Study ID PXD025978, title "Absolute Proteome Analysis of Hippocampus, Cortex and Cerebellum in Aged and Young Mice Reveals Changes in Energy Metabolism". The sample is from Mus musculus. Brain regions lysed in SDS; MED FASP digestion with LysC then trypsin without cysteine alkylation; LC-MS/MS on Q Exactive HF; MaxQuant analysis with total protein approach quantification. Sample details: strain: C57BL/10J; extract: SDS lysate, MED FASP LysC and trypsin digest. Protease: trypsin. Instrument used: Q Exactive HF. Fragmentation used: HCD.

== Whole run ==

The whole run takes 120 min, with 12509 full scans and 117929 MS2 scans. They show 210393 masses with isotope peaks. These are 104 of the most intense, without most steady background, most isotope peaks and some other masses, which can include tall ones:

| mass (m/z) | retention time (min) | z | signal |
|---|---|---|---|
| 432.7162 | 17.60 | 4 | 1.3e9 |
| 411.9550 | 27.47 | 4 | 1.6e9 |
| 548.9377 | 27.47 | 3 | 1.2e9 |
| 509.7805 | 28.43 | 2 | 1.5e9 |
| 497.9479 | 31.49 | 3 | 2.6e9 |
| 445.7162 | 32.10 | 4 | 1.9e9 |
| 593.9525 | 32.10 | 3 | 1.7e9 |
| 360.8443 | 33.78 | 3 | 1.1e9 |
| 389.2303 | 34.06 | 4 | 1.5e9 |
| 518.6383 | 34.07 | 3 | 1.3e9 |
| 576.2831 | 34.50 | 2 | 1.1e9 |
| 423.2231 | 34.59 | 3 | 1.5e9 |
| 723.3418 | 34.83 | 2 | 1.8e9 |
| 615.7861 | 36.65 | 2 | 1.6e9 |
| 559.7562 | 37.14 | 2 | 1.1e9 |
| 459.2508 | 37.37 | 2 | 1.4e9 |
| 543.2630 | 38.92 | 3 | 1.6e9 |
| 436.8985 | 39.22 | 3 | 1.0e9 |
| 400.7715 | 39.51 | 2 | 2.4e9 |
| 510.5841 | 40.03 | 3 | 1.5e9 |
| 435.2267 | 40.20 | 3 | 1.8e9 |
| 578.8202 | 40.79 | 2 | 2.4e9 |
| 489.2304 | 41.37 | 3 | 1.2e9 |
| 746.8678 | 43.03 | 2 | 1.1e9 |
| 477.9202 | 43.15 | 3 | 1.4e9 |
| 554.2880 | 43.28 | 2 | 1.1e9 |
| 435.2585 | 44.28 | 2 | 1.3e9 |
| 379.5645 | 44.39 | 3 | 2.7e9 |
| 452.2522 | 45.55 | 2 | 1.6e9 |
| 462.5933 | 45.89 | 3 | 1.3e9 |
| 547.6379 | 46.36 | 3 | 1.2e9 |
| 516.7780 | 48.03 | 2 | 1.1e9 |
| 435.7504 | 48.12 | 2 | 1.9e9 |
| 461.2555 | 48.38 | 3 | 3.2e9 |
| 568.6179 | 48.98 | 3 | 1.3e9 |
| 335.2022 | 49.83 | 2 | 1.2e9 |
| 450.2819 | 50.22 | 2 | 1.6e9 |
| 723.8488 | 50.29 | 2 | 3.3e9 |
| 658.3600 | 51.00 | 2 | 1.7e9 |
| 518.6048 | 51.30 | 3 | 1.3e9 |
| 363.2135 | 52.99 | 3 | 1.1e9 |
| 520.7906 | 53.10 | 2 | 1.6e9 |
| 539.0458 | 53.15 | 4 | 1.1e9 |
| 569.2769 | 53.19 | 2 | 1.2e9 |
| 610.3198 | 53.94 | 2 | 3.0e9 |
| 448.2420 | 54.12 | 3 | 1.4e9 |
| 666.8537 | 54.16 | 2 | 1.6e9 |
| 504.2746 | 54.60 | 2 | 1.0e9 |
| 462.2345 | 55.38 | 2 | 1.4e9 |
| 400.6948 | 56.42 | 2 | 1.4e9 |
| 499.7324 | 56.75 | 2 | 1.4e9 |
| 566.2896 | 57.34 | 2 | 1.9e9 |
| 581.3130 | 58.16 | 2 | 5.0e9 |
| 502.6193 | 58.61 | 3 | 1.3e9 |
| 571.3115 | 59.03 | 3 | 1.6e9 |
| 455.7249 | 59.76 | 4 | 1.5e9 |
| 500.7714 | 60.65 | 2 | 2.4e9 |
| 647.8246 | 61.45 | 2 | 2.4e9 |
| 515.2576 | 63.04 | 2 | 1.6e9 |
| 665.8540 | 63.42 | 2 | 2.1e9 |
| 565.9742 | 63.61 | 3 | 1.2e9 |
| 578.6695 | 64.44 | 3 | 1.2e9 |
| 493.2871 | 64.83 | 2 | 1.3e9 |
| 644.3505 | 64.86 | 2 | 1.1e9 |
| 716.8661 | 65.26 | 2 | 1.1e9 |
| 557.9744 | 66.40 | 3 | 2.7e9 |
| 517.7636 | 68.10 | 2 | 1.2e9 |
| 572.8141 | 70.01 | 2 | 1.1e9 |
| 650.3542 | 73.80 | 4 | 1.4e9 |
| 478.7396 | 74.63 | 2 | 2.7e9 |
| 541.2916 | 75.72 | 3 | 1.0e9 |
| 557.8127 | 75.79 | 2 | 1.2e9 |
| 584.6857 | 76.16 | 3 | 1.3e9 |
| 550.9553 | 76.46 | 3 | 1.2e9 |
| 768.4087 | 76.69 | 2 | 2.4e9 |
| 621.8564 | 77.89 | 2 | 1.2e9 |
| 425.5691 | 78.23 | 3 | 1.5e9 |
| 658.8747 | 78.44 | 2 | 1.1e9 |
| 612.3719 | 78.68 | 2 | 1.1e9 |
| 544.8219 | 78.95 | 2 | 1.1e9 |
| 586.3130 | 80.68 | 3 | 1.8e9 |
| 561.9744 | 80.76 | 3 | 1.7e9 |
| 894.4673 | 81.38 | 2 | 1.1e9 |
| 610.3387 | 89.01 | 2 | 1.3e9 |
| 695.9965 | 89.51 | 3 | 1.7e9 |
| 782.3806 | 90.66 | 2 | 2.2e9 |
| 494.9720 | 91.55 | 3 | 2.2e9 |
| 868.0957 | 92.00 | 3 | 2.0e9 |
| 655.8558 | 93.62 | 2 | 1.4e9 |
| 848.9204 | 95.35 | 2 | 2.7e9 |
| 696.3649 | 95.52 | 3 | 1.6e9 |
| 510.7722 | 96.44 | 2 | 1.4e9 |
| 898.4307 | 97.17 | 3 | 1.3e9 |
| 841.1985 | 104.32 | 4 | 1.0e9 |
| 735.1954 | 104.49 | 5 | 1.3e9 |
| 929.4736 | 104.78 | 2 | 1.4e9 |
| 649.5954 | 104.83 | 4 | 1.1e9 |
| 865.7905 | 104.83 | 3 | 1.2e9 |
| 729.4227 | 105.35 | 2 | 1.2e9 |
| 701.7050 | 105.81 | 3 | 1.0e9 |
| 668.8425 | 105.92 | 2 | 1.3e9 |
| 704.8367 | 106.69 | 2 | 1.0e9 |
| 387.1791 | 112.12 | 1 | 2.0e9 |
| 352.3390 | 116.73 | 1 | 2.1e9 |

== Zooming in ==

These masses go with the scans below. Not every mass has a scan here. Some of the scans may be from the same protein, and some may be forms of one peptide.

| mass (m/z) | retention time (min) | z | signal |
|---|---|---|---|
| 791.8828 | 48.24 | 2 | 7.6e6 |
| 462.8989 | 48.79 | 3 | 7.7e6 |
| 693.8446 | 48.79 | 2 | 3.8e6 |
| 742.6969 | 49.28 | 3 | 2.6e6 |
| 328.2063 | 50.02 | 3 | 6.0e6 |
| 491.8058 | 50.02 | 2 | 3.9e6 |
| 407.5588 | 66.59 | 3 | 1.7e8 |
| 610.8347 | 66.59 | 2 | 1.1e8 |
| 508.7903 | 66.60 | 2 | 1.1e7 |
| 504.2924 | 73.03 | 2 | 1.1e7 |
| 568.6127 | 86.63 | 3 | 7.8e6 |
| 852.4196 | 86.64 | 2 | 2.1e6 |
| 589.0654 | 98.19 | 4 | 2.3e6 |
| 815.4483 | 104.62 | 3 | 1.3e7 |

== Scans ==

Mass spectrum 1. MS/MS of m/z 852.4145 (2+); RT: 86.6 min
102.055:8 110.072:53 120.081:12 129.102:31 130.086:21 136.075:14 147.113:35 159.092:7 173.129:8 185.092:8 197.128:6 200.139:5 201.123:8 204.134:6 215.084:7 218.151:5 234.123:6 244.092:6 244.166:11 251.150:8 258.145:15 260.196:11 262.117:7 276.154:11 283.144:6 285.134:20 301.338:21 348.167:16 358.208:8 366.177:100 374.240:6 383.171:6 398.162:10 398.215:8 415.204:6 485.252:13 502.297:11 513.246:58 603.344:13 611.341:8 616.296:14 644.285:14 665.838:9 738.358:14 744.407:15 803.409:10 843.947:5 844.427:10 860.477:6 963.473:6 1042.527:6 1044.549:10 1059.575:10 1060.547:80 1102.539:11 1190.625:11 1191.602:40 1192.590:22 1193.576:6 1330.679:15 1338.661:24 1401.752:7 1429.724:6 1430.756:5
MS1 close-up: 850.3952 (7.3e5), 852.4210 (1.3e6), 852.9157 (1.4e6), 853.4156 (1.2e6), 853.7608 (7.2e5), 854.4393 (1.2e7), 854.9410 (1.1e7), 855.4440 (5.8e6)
Possible identities:
- DIHFMPCSGLTGANIK, possible, 50%
- DIHFMPCSGLTGANLK, possible, 50%
Mass alone cannot separate the I and L versions.
Ion assignments for the first candidate:
147.113,y1
260.196,y2
374.240,y3
502.297,y5
603.344,y6
860.477,y9
1060.547,y11
1338.661,y13
738.358,y14^2
366.177,b3
513.246,b4
644.285,b5
129.102,y1-H2O
130.086,y1-NH3
1042.527,y11-H2O
348.167,b3-H2O
201.123,a2
485.252,a4
251.150,internal-IH
258.145,internal-SGL
285.134,internal-HF
398.215,internal-IHF
110.072,imm. H
120.081,imm. F

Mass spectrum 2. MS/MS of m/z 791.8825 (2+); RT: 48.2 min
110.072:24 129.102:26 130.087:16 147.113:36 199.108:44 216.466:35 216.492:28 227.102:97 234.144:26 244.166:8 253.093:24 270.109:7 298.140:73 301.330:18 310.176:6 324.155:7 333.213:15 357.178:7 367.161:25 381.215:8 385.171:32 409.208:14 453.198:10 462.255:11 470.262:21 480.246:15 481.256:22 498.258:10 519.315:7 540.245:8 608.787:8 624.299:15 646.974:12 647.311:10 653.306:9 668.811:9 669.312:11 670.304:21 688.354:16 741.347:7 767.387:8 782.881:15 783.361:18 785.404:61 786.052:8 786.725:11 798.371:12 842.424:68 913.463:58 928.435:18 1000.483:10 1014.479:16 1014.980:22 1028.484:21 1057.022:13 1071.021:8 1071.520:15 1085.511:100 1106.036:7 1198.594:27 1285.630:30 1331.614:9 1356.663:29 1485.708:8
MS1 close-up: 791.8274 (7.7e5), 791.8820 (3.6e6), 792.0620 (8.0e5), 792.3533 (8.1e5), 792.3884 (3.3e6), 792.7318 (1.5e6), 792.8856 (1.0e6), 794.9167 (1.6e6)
Possible identities:
- PEASLGDAGPPEESVK, confident, 99%
Ion assignments:
147.113,y1
333.213,y3
462.255,y4
688.354,y6
785.404,y7
842.424,y8
913.463,y9
1028.484,y10
1085.511,y11
1198.594,y12
1285.630,y13
1356.663,y14
1485.708,y15
227.102,b2
298.140,b3
385.171,b4
498.258,b5
670.304,b7
741.347,b8
129.102,y1-H2O
130.087,y1-NH3
767.387,y7-H2O
367.161,b4-H2O
480.246,b5-H2O
199.108,a2
357.178,a4
470.262,a5
782.881,prec-H2O^2
324.155,internal-PPE
453.198,internal-PPEE

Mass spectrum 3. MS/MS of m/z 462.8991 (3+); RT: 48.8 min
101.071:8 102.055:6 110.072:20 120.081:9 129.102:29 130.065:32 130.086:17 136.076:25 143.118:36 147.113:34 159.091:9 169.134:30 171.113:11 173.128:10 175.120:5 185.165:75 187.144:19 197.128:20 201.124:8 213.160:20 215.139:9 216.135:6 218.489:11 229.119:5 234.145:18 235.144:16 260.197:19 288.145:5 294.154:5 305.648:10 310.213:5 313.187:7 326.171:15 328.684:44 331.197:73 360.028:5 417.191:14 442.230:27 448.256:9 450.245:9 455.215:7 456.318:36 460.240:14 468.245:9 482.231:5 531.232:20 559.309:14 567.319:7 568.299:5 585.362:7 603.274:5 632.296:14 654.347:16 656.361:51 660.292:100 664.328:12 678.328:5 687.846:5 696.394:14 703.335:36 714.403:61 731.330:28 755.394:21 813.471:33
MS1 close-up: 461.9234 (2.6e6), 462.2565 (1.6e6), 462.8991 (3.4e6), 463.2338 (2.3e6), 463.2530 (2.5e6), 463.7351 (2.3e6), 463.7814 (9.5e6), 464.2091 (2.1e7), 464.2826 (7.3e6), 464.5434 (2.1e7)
Possible identities:
- RMEWGAPVEPSK, confident, 99%
Ion assignments:
147.113,y1
234.145,y2
331.197,y3
460.240,y4
559.309,y5
656.361,y6
328.684,y6^2
288.145,b2
417.191,b3
603.274,b4
660.292,b5
731.330,b6
129.102,y1-H2O
130.086,y1-NH3
216.135,y2-H2O
313.187,y3-H2O
442.230,y4-H2O
632.296,a5
703.335,a6
326.171,internal-PVE
102.055,imm. E
159.091,imm. W

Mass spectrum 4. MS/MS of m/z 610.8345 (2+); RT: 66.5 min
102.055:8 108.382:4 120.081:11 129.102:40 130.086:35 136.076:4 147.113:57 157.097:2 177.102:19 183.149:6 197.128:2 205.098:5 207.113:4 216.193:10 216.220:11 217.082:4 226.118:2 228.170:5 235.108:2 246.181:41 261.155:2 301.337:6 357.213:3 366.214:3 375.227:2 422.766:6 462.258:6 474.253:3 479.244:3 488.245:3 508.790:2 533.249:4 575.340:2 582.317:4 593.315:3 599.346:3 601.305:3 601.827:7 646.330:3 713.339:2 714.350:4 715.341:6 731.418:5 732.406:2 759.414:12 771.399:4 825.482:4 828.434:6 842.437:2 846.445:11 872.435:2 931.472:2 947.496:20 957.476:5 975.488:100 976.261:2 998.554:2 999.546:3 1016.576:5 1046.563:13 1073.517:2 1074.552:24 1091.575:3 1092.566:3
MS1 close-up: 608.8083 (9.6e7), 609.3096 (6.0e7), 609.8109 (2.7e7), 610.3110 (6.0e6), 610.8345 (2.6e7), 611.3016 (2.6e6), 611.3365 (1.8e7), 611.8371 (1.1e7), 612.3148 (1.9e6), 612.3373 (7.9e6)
Possible identities:
- GFGDRLLSEVK, confident, 99%
Ion assignments:
147.113,y1
246.181,y2
375.227,y3
462.258,y4
575.340,y5
422.766,y7^2
1016.576,y9
508.790,y9^2
205.098,b2
533.249,b5
646.330,b6
759.414,b7
846.445,b8
975.488,b9
488.245,b9^2
1074.552,b10
129.102,y1-H2O
130.086,y1-NH3
228.170,y2-H2O
357.213,y3-H2O
998.554,y9-H2O
999.546,y9-NH3
828.434,b8-H2O
957.476,b9-H2O
479.244,b9-H2O^2
177.102,a2
731.418,a7
947.496,a9
1046.563,a10
601.827,prec-H2O^2
217.082,internal-SE
102.055,imm. E
120.081,imm. F

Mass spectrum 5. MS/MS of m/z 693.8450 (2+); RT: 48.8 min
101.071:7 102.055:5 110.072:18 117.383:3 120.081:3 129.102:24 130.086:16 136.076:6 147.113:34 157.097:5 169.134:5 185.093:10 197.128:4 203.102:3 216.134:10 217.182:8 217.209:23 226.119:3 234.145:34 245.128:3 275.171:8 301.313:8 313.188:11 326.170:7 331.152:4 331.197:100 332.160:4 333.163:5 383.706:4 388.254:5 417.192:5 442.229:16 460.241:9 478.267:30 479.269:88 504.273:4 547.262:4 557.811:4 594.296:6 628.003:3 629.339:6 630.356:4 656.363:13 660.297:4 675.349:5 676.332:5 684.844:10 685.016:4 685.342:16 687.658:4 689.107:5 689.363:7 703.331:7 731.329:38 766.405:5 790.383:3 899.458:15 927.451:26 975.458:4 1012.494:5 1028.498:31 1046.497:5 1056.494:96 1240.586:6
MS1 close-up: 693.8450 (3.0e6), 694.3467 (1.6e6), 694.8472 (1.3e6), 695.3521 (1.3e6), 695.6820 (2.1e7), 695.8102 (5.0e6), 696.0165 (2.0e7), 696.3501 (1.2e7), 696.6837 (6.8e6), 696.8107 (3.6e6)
The same neutral mass as scan 3, at another charge and at about the same time. Recurring here: that scan's b3, b5, b6, y1, y2, y3, y4 and y6.
Possible identities:
- RMEWGAPVEPSK, confident, 99%
Ion assignments:
147.113,y1
234.145,y2
331.197,y3
460.241,y4
656.363,y6
417.192,b3
660.297,b5
731.329,b6
927.451,b8
1056.494,b9
1240.586,b11
129.102,y1-H2O
130.086,y1-NH3
216.134,y2-H2O
313.188,y3-H2O
442.229,y4-H2O
766.405,y8-H2O
383.706,y8-H2O^2
703.331,a6
899.458,a8
1028.498,a9
684.844,prec-H2O^2
157.097,internal-PS-CO
169.134,internal-PV-CO
185.093,internal-PS
197.128,internal-PV
226.119,internal-GAP
326.170,internal-PVE
102.055,imm. E
685.342,prec-H2O^2 iso1

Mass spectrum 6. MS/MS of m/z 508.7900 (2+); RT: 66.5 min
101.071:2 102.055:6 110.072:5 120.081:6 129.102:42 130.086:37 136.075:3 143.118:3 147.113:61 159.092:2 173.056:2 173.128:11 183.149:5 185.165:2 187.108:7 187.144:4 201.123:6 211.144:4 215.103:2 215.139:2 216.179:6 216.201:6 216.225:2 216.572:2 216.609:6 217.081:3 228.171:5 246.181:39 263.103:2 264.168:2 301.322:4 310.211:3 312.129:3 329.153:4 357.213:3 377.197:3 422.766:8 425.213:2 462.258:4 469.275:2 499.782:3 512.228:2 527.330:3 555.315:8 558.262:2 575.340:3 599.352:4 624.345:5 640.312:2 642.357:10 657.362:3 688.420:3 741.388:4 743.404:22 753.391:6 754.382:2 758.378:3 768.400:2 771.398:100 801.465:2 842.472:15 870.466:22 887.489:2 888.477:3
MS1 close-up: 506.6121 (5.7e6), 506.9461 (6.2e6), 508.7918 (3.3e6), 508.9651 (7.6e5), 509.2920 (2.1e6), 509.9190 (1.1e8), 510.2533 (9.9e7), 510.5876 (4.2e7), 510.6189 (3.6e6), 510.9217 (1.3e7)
Compared with scan 4, the neutral mass is about 204.09 Da lighter. The two peak together, so the shorter may have broken off the longer in the ion source. The peaks in common include scan 4's y1, y2, y4, y5 and y7^2. Moved by the same mass: that scan's b5 to 329.153 (b3 here), b8 to 642.357 (b6 here), b9 to 771.398 (b7 here), b10 to 870.466 (b8 here).
Possible identities:
- GDRLLSEVK, confident, 99%
Ion assignments:
147.113,y1
246.181,y2
462.258,y4
575.340,y5
688.420,y6
422.766,y7^2
173.056,b2
329.153,b3
642.357,b6
771.398,b7
870.466,b8
129.102,y1-H2O
130.086,y1-NH3
228.171,y2-H2O
357.213,y3-H2O
312.129,b3-NH3
425.213,b4-NH3
624.345,b6-H2O
753.391,b7-H2O
377.197,b7-H2O^2
743.404,a7
842.472,a8
499.782,prec-H2O^2
173.128,internal-LS-CO
201.123,internal-LS
217.081,internal-SE
102.055,imm. E

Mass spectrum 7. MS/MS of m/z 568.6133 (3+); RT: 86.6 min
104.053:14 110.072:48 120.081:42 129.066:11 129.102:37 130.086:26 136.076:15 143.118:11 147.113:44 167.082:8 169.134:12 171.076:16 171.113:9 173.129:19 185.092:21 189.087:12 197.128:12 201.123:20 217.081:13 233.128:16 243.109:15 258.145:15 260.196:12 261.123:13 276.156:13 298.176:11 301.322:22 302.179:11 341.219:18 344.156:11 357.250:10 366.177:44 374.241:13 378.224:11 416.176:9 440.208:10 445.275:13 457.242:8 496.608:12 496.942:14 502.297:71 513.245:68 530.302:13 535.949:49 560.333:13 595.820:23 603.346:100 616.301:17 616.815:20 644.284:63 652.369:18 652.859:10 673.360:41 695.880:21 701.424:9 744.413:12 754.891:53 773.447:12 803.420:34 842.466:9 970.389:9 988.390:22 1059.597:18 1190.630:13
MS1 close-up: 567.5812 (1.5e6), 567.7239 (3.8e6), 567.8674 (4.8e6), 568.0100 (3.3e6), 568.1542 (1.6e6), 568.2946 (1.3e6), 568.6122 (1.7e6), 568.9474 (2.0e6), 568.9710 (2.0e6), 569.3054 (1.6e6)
Possible identities:
- DIHFMPCSGLTGANIK, possible, 50%
- DIHFMPCSGLTGANLK, possible, 50%
Mass alone cannot separate the I and L versions.
Ion assignments for the first candidate:
147.113,y1
260.196,y2
374.241,y3
445.275,y4
502.297,y5
603.346,y6
302.179,y6^2
773.447,y8
366.177,b3
513.245,b4
644.284,b5
988.390,b9
129.102,y1-H2O
130.086,y1-NH3
378.224,y8-H2O^2
842.466,y9-H2O
970.389,b9-H2O
201.123,a2
129.066,internal-GA
143.118,internal-GL-CO
171.113,internal-GL
243.109,internal-GAN
258.145,internal-SGL
344.156,internal-TGAN
416.176,internal-HFM
104.053,imm. M
110.072,imm. H
120.081,imm. F

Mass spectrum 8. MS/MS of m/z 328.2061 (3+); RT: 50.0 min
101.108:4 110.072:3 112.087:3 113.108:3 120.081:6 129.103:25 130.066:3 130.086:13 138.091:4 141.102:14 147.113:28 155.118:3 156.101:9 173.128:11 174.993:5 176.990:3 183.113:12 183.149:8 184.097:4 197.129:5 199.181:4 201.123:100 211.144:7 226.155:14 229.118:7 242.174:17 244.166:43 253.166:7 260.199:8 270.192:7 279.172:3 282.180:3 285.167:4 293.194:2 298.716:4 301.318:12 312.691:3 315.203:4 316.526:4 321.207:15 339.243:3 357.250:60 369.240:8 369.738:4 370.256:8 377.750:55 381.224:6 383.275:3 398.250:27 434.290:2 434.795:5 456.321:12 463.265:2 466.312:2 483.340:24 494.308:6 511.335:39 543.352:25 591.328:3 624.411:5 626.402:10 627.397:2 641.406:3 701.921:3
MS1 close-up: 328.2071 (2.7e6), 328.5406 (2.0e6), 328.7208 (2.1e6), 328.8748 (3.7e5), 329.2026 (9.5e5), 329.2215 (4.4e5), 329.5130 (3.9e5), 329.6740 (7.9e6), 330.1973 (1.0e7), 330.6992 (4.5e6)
Possible identities:
- DLIRQLPK, probable, 90%
- RIQLPLDK, unlikely, 5%
The fragments do not clearly separate these candidates.
Ion assignments for the first candidate:
147.113,y1
244.166,y2
357.250,y3
641.406,y5
321.207,y5^2
377.750,y6^2
434.290,y7^2
229.118,b2
129.103,y1-H2O
130.086,y1-NH3
226.155,y2-H2O
312.691,y5-NH3^2
369.240,y6-NH3^2
201.123,a2
183.149,internal-LP-CO
211.144,internal-LP
270.192,internal-IR
285.167,internal-RQ
383.275,internal-LIR
398.250,internal-IRQ
511.335,internal-LIRQ
101.108,imm. K
112.087,imm. R-NH3

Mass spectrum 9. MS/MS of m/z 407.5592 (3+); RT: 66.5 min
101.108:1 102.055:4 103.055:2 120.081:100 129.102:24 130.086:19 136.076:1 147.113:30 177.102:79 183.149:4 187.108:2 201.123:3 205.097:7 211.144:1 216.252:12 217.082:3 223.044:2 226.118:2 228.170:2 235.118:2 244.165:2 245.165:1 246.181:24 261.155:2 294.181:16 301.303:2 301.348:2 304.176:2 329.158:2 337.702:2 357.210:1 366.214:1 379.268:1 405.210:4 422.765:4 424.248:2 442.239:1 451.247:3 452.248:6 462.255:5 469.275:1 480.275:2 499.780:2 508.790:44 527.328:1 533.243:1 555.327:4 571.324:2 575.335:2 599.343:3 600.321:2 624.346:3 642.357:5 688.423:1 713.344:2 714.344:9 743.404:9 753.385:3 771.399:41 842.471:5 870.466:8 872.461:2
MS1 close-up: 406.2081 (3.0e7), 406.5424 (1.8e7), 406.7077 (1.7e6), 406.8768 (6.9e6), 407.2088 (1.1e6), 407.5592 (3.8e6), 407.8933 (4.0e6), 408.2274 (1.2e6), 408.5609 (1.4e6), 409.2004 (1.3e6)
Same neutral mass as scan 4, at another charge and at about the same time. Shared peaks include that scan's b2, b5, y1, y2, y4, y5, y7^2 and y9^2.
Possible identities:
- GFGDRLLSEVK, confident, 99%
Ion assignments:
147.113,y1
246.181,y2
462.255,y4
575.335,y5
688.423,y6
422.765,y7^2
480.275,y8^2
508.790,y9^2
205.097,b2
533.243,b5
129.102,y1-H2O
130.086,y1-NH3
228.170,y2-H2O
357.210,y3-H2O
499.780,y9-H2O^2
177.102,a2
201.123,internal-LS
217.082,internal-SE
329.158,internal-GDR
442.239,internal-GDRL
101.108,imm. K
102.055,imm. E
120.081,imm. F

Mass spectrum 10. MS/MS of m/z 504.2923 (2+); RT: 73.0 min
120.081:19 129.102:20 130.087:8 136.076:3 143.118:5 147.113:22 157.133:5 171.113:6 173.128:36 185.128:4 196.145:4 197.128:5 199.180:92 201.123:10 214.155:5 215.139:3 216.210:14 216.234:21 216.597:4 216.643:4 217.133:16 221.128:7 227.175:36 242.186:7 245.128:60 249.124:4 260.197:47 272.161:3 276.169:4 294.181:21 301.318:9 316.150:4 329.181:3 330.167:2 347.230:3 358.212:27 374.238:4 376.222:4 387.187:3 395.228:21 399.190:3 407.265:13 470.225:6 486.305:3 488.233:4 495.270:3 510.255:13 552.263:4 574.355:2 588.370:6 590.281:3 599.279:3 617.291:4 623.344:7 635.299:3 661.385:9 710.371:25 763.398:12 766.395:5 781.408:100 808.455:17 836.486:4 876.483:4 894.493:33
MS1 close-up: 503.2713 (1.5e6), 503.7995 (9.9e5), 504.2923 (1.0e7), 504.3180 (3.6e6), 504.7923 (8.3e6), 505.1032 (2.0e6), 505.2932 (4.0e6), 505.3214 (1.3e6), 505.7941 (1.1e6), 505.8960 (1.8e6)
Possible identities:
- ILASLDTFK, confident, 99%
Ion assignments:
147.113,y1
294.181,y2
395.228,y3
510.255,y4
623.344,y5
710.371,y6
781.408,y7
894.493,y8
227.175,b2
129.102,y1-H2O
130.087,y1-NH3
276.169,y2-H2O
763.398,y7-H2O
876.483,y8-H2O
199.180,a2
157.133,internal-LA-CO
173.128,internal-SL-CO
185.128,internal-LA
201.123,internal-SL
221.128,internal-TF-CO
249.124,internal-TF
272.161,internal-LAS
316.150,internal-SLD
330.167,internal-LDT
387.187,internal-ASLD
120.081,imm. F

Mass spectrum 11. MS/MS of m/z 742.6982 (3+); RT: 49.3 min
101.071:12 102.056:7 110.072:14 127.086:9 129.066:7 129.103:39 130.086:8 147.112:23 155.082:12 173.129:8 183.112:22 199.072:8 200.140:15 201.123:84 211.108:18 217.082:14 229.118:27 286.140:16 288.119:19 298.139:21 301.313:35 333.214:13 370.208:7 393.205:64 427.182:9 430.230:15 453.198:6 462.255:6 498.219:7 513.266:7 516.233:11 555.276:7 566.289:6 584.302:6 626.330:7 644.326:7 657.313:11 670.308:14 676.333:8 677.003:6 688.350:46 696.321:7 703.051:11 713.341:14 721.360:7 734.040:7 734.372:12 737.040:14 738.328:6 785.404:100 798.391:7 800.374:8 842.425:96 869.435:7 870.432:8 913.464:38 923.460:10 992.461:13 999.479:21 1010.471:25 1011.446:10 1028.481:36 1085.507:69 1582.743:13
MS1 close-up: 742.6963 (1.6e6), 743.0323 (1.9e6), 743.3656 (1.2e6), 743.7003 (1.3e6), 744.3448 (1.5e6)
Against scan 2, the neutral mass is about 643.32 Da heavier. Shared peaks include scan 2's y1, y3, y4, y6, y7, y8, y9 and y11. Moved by the same mass: scan 2's b2 to 870.432 (b8 here), b4 to 1028.481 (b10 here).
Possible identities:
- EVSEAKPEASLGDAGPPEESVK, confident, 99%
Ion assignments:
147.112,y1
333.214,y3
462.255,y4
688.350,y6
785.404,y7
393.205,y7^2
842.425,y8
913.464,y9
1085.507,y11
1582.743,y16
999.479,y20^2
229.118,b2
516.233,b5
644.326,b6
870.432,b8
1028.481,b10
657.313,b13^2
129.103,y1-H2O
130.086,y1-NH3
211.108,b2-H2O
298.139,b3-H2O
427.182,b4-H2O
498.219,b5-H2O
923.460,b9-H2O
1010.471,b10-H2O
1011.446,b10-NH3
102.056,a1
201.123,a2
101.071,internal-AG-CO
127.086,internal-GP-CO
129.066,internal-AG
155.082,internal-GP
199.072,internal-SE-H2O
200.140,internal-AK
217.082,internal-SE
286.140,internal-LGD
288.119,internal-SEA
453.198,internal-PPEE
555.276,internal-PEASLG

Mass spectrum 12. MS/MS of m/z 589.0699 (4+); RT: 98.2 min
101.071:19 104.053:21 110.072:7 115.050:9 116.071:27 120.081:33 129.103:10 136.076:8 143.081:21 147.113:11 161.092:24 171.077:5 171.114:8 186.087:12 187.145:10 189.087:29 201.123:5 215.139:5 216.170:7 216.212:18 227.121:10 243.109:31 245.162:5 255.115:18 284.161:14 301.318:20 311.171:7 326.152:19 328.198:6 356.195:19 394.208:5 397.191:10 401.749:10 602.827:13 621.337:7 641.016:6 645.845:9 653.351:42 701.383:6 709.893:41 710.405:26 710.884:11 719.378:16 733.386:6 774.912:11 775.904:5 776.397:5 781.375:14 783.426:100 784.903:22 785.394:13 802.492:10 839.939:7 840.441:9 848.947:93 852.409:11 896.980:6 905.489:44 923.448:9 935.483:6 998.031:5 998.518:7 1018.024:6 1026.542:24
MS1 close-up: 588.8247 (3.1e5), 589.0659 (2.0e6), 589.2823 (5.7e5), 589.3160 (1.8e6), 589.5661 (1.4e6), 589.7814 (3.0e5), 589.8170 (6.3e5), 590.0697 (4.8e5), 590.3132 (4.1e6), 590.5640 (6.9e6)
Possible identities:
- STIGGQIMFLTGMVDRRTLEK, probable, 90%
Ion assignments:
147.113,y1
802.492,y6
401.749,y6^2
602.827,y10^2
653.351,y11^2
709.893,y12^2
783.426,y13^2
848.947,y14^2
905.489,y15^2
998.031,y17^2
1026.542,y18^2
189.087,b2
129.103,y1-H2O
701.383,y12-NH3^2
774.912,y13-NH3^2
839.939,y14-H2O^2
840.441,y14-NH3^2
896.980,y15-NH3^2
1018.024,y18-NH3^2
171.077,b2-H2O
284.161,b3-H2O
161.092,a2
115.050,internal-GG
171.114,internal-IG
186.087,internal-GQ
187.145,internal-TI-CO
215.139,internal-TI
243.109,internal-GGQ
356.195,internal-IGGQ
101.071,imm. Q
104.053,imm. M
120.081,imm. F

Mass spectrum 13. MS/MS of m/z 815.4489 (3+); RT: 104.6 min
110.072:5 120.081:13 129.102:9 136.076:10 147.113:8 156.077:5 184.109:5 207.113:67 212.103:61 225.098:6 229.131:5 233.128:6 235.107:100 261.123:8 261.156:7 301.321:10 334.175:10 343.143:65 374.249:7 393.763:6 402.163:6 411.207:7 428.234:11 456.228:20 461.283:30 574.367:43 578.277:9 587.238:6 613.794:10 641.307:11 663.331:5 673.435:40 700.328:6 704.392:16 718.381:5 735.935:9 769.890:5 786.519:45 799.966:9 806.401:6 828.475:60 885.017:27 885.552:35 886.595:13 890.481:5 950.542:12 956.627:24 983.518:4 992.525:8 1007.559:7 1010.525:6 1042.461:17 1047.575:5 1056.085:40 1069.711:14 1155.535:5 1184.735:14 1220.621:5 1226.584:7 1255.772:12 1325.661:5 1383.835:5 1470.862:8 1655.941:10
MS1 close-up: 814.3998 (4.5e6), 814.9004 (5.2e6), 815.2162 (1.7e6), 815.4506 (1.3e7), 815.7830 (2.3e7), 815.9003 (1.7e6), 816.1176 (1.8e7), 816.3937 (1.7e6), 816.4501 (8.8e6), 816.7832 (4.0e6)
Possible identities:
- SFVPNMIGGASQADLAVLVISARK, confident, 99%
Ion assignments:
147.113,y1
374.249,y3
461.283,y4
574.367,y5
673.435,y6
786.519,y7
393.763,y7^2
956.627,y9
1069.711,y10
1184.735,y11
1255.772,y12
1383.835,y13
1470.862,y14
735.935,y14^2
799.966,y16^2
1655.941,y17
828.475,y17^2
885.017,y18^2
950.542,y19^2
1007.559,y20^2
1056.085,y21^2
704.392,y21^3
235.107,b2
334.175,b3
129.102,y1-H2O
1047.575,y21-NH3^2
207.113,a2
184.109,internal-PN-CO
212.103,internal-PN
343.143,internal-PNM
402.163,internal-SQAD
456.228,internal-PNMI
120.081,imm. F

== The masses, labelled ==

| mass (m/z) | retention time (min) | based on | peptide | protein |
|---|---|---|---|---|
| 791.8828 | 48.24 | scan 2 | PEASLGDAGPPEESVK | Gspt2 |
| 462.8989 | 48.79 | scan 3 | RMEWGAPVEPSK | Gspt2 |
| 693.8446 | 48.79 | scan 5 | RMEWGAPVEPSK | Gspt2 |
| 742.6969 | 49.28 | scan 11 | EVSEAKPEASLGDAGPPEESVK | Gspt2 |
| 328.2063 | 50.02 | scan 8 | DLIRQLPK | - |
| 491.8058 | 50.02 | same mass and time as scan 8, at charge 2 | DLIRQLPK | - |
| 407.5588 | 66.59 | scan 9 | GFGDRLLSEVK | Actr1b (or a close relative) |
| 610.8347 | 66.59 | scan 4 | GFGDRLLSEVK | Actr1b (or a close relative) |
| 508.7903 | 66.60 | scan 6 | GDRLLSEVK | Actr1b (or a close relative) |
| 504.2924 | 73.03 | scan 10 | ILASLDTFK | Actr1b (or a close relative) |
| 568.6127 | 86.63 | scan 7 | DIHFMPCSGLTGANIK (I or L uncertain) | Gspt2 (or a close relative) |
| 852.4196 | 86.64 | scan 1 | DIHFMPCSGLTGANIK (I or L uncertain) | Gspt2 (or a close relative) |
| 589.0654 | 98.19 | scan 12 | STIGGQIMFLTGMVDRRTLEK | Gspt2 |
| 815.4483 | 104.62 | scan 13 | SFVPNMIGGASQADLAVLVISARK | Gspt2 (or a close relative) |

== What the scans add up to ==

- Scans 1, 2, 3, 5, 7, 11, 12 and 13: 6 peptides of Eukaryotic peptide chain release factor GTP-binding subunit ERF3B (Gspt2, Q149F3). These scans cover residues 109-120, 160-181, 221-241, 297-320 and 388-403 of its 632 residues. 2 of the peptides could also come from a close relative.
- Scans 4, 6, 9 and 10: 3 peptides of Beta-centractin (Actr1b, Q8R5C5). These scans cover residues 309-319 and 346-354 of its 376 residues. Each could also come from a close relative.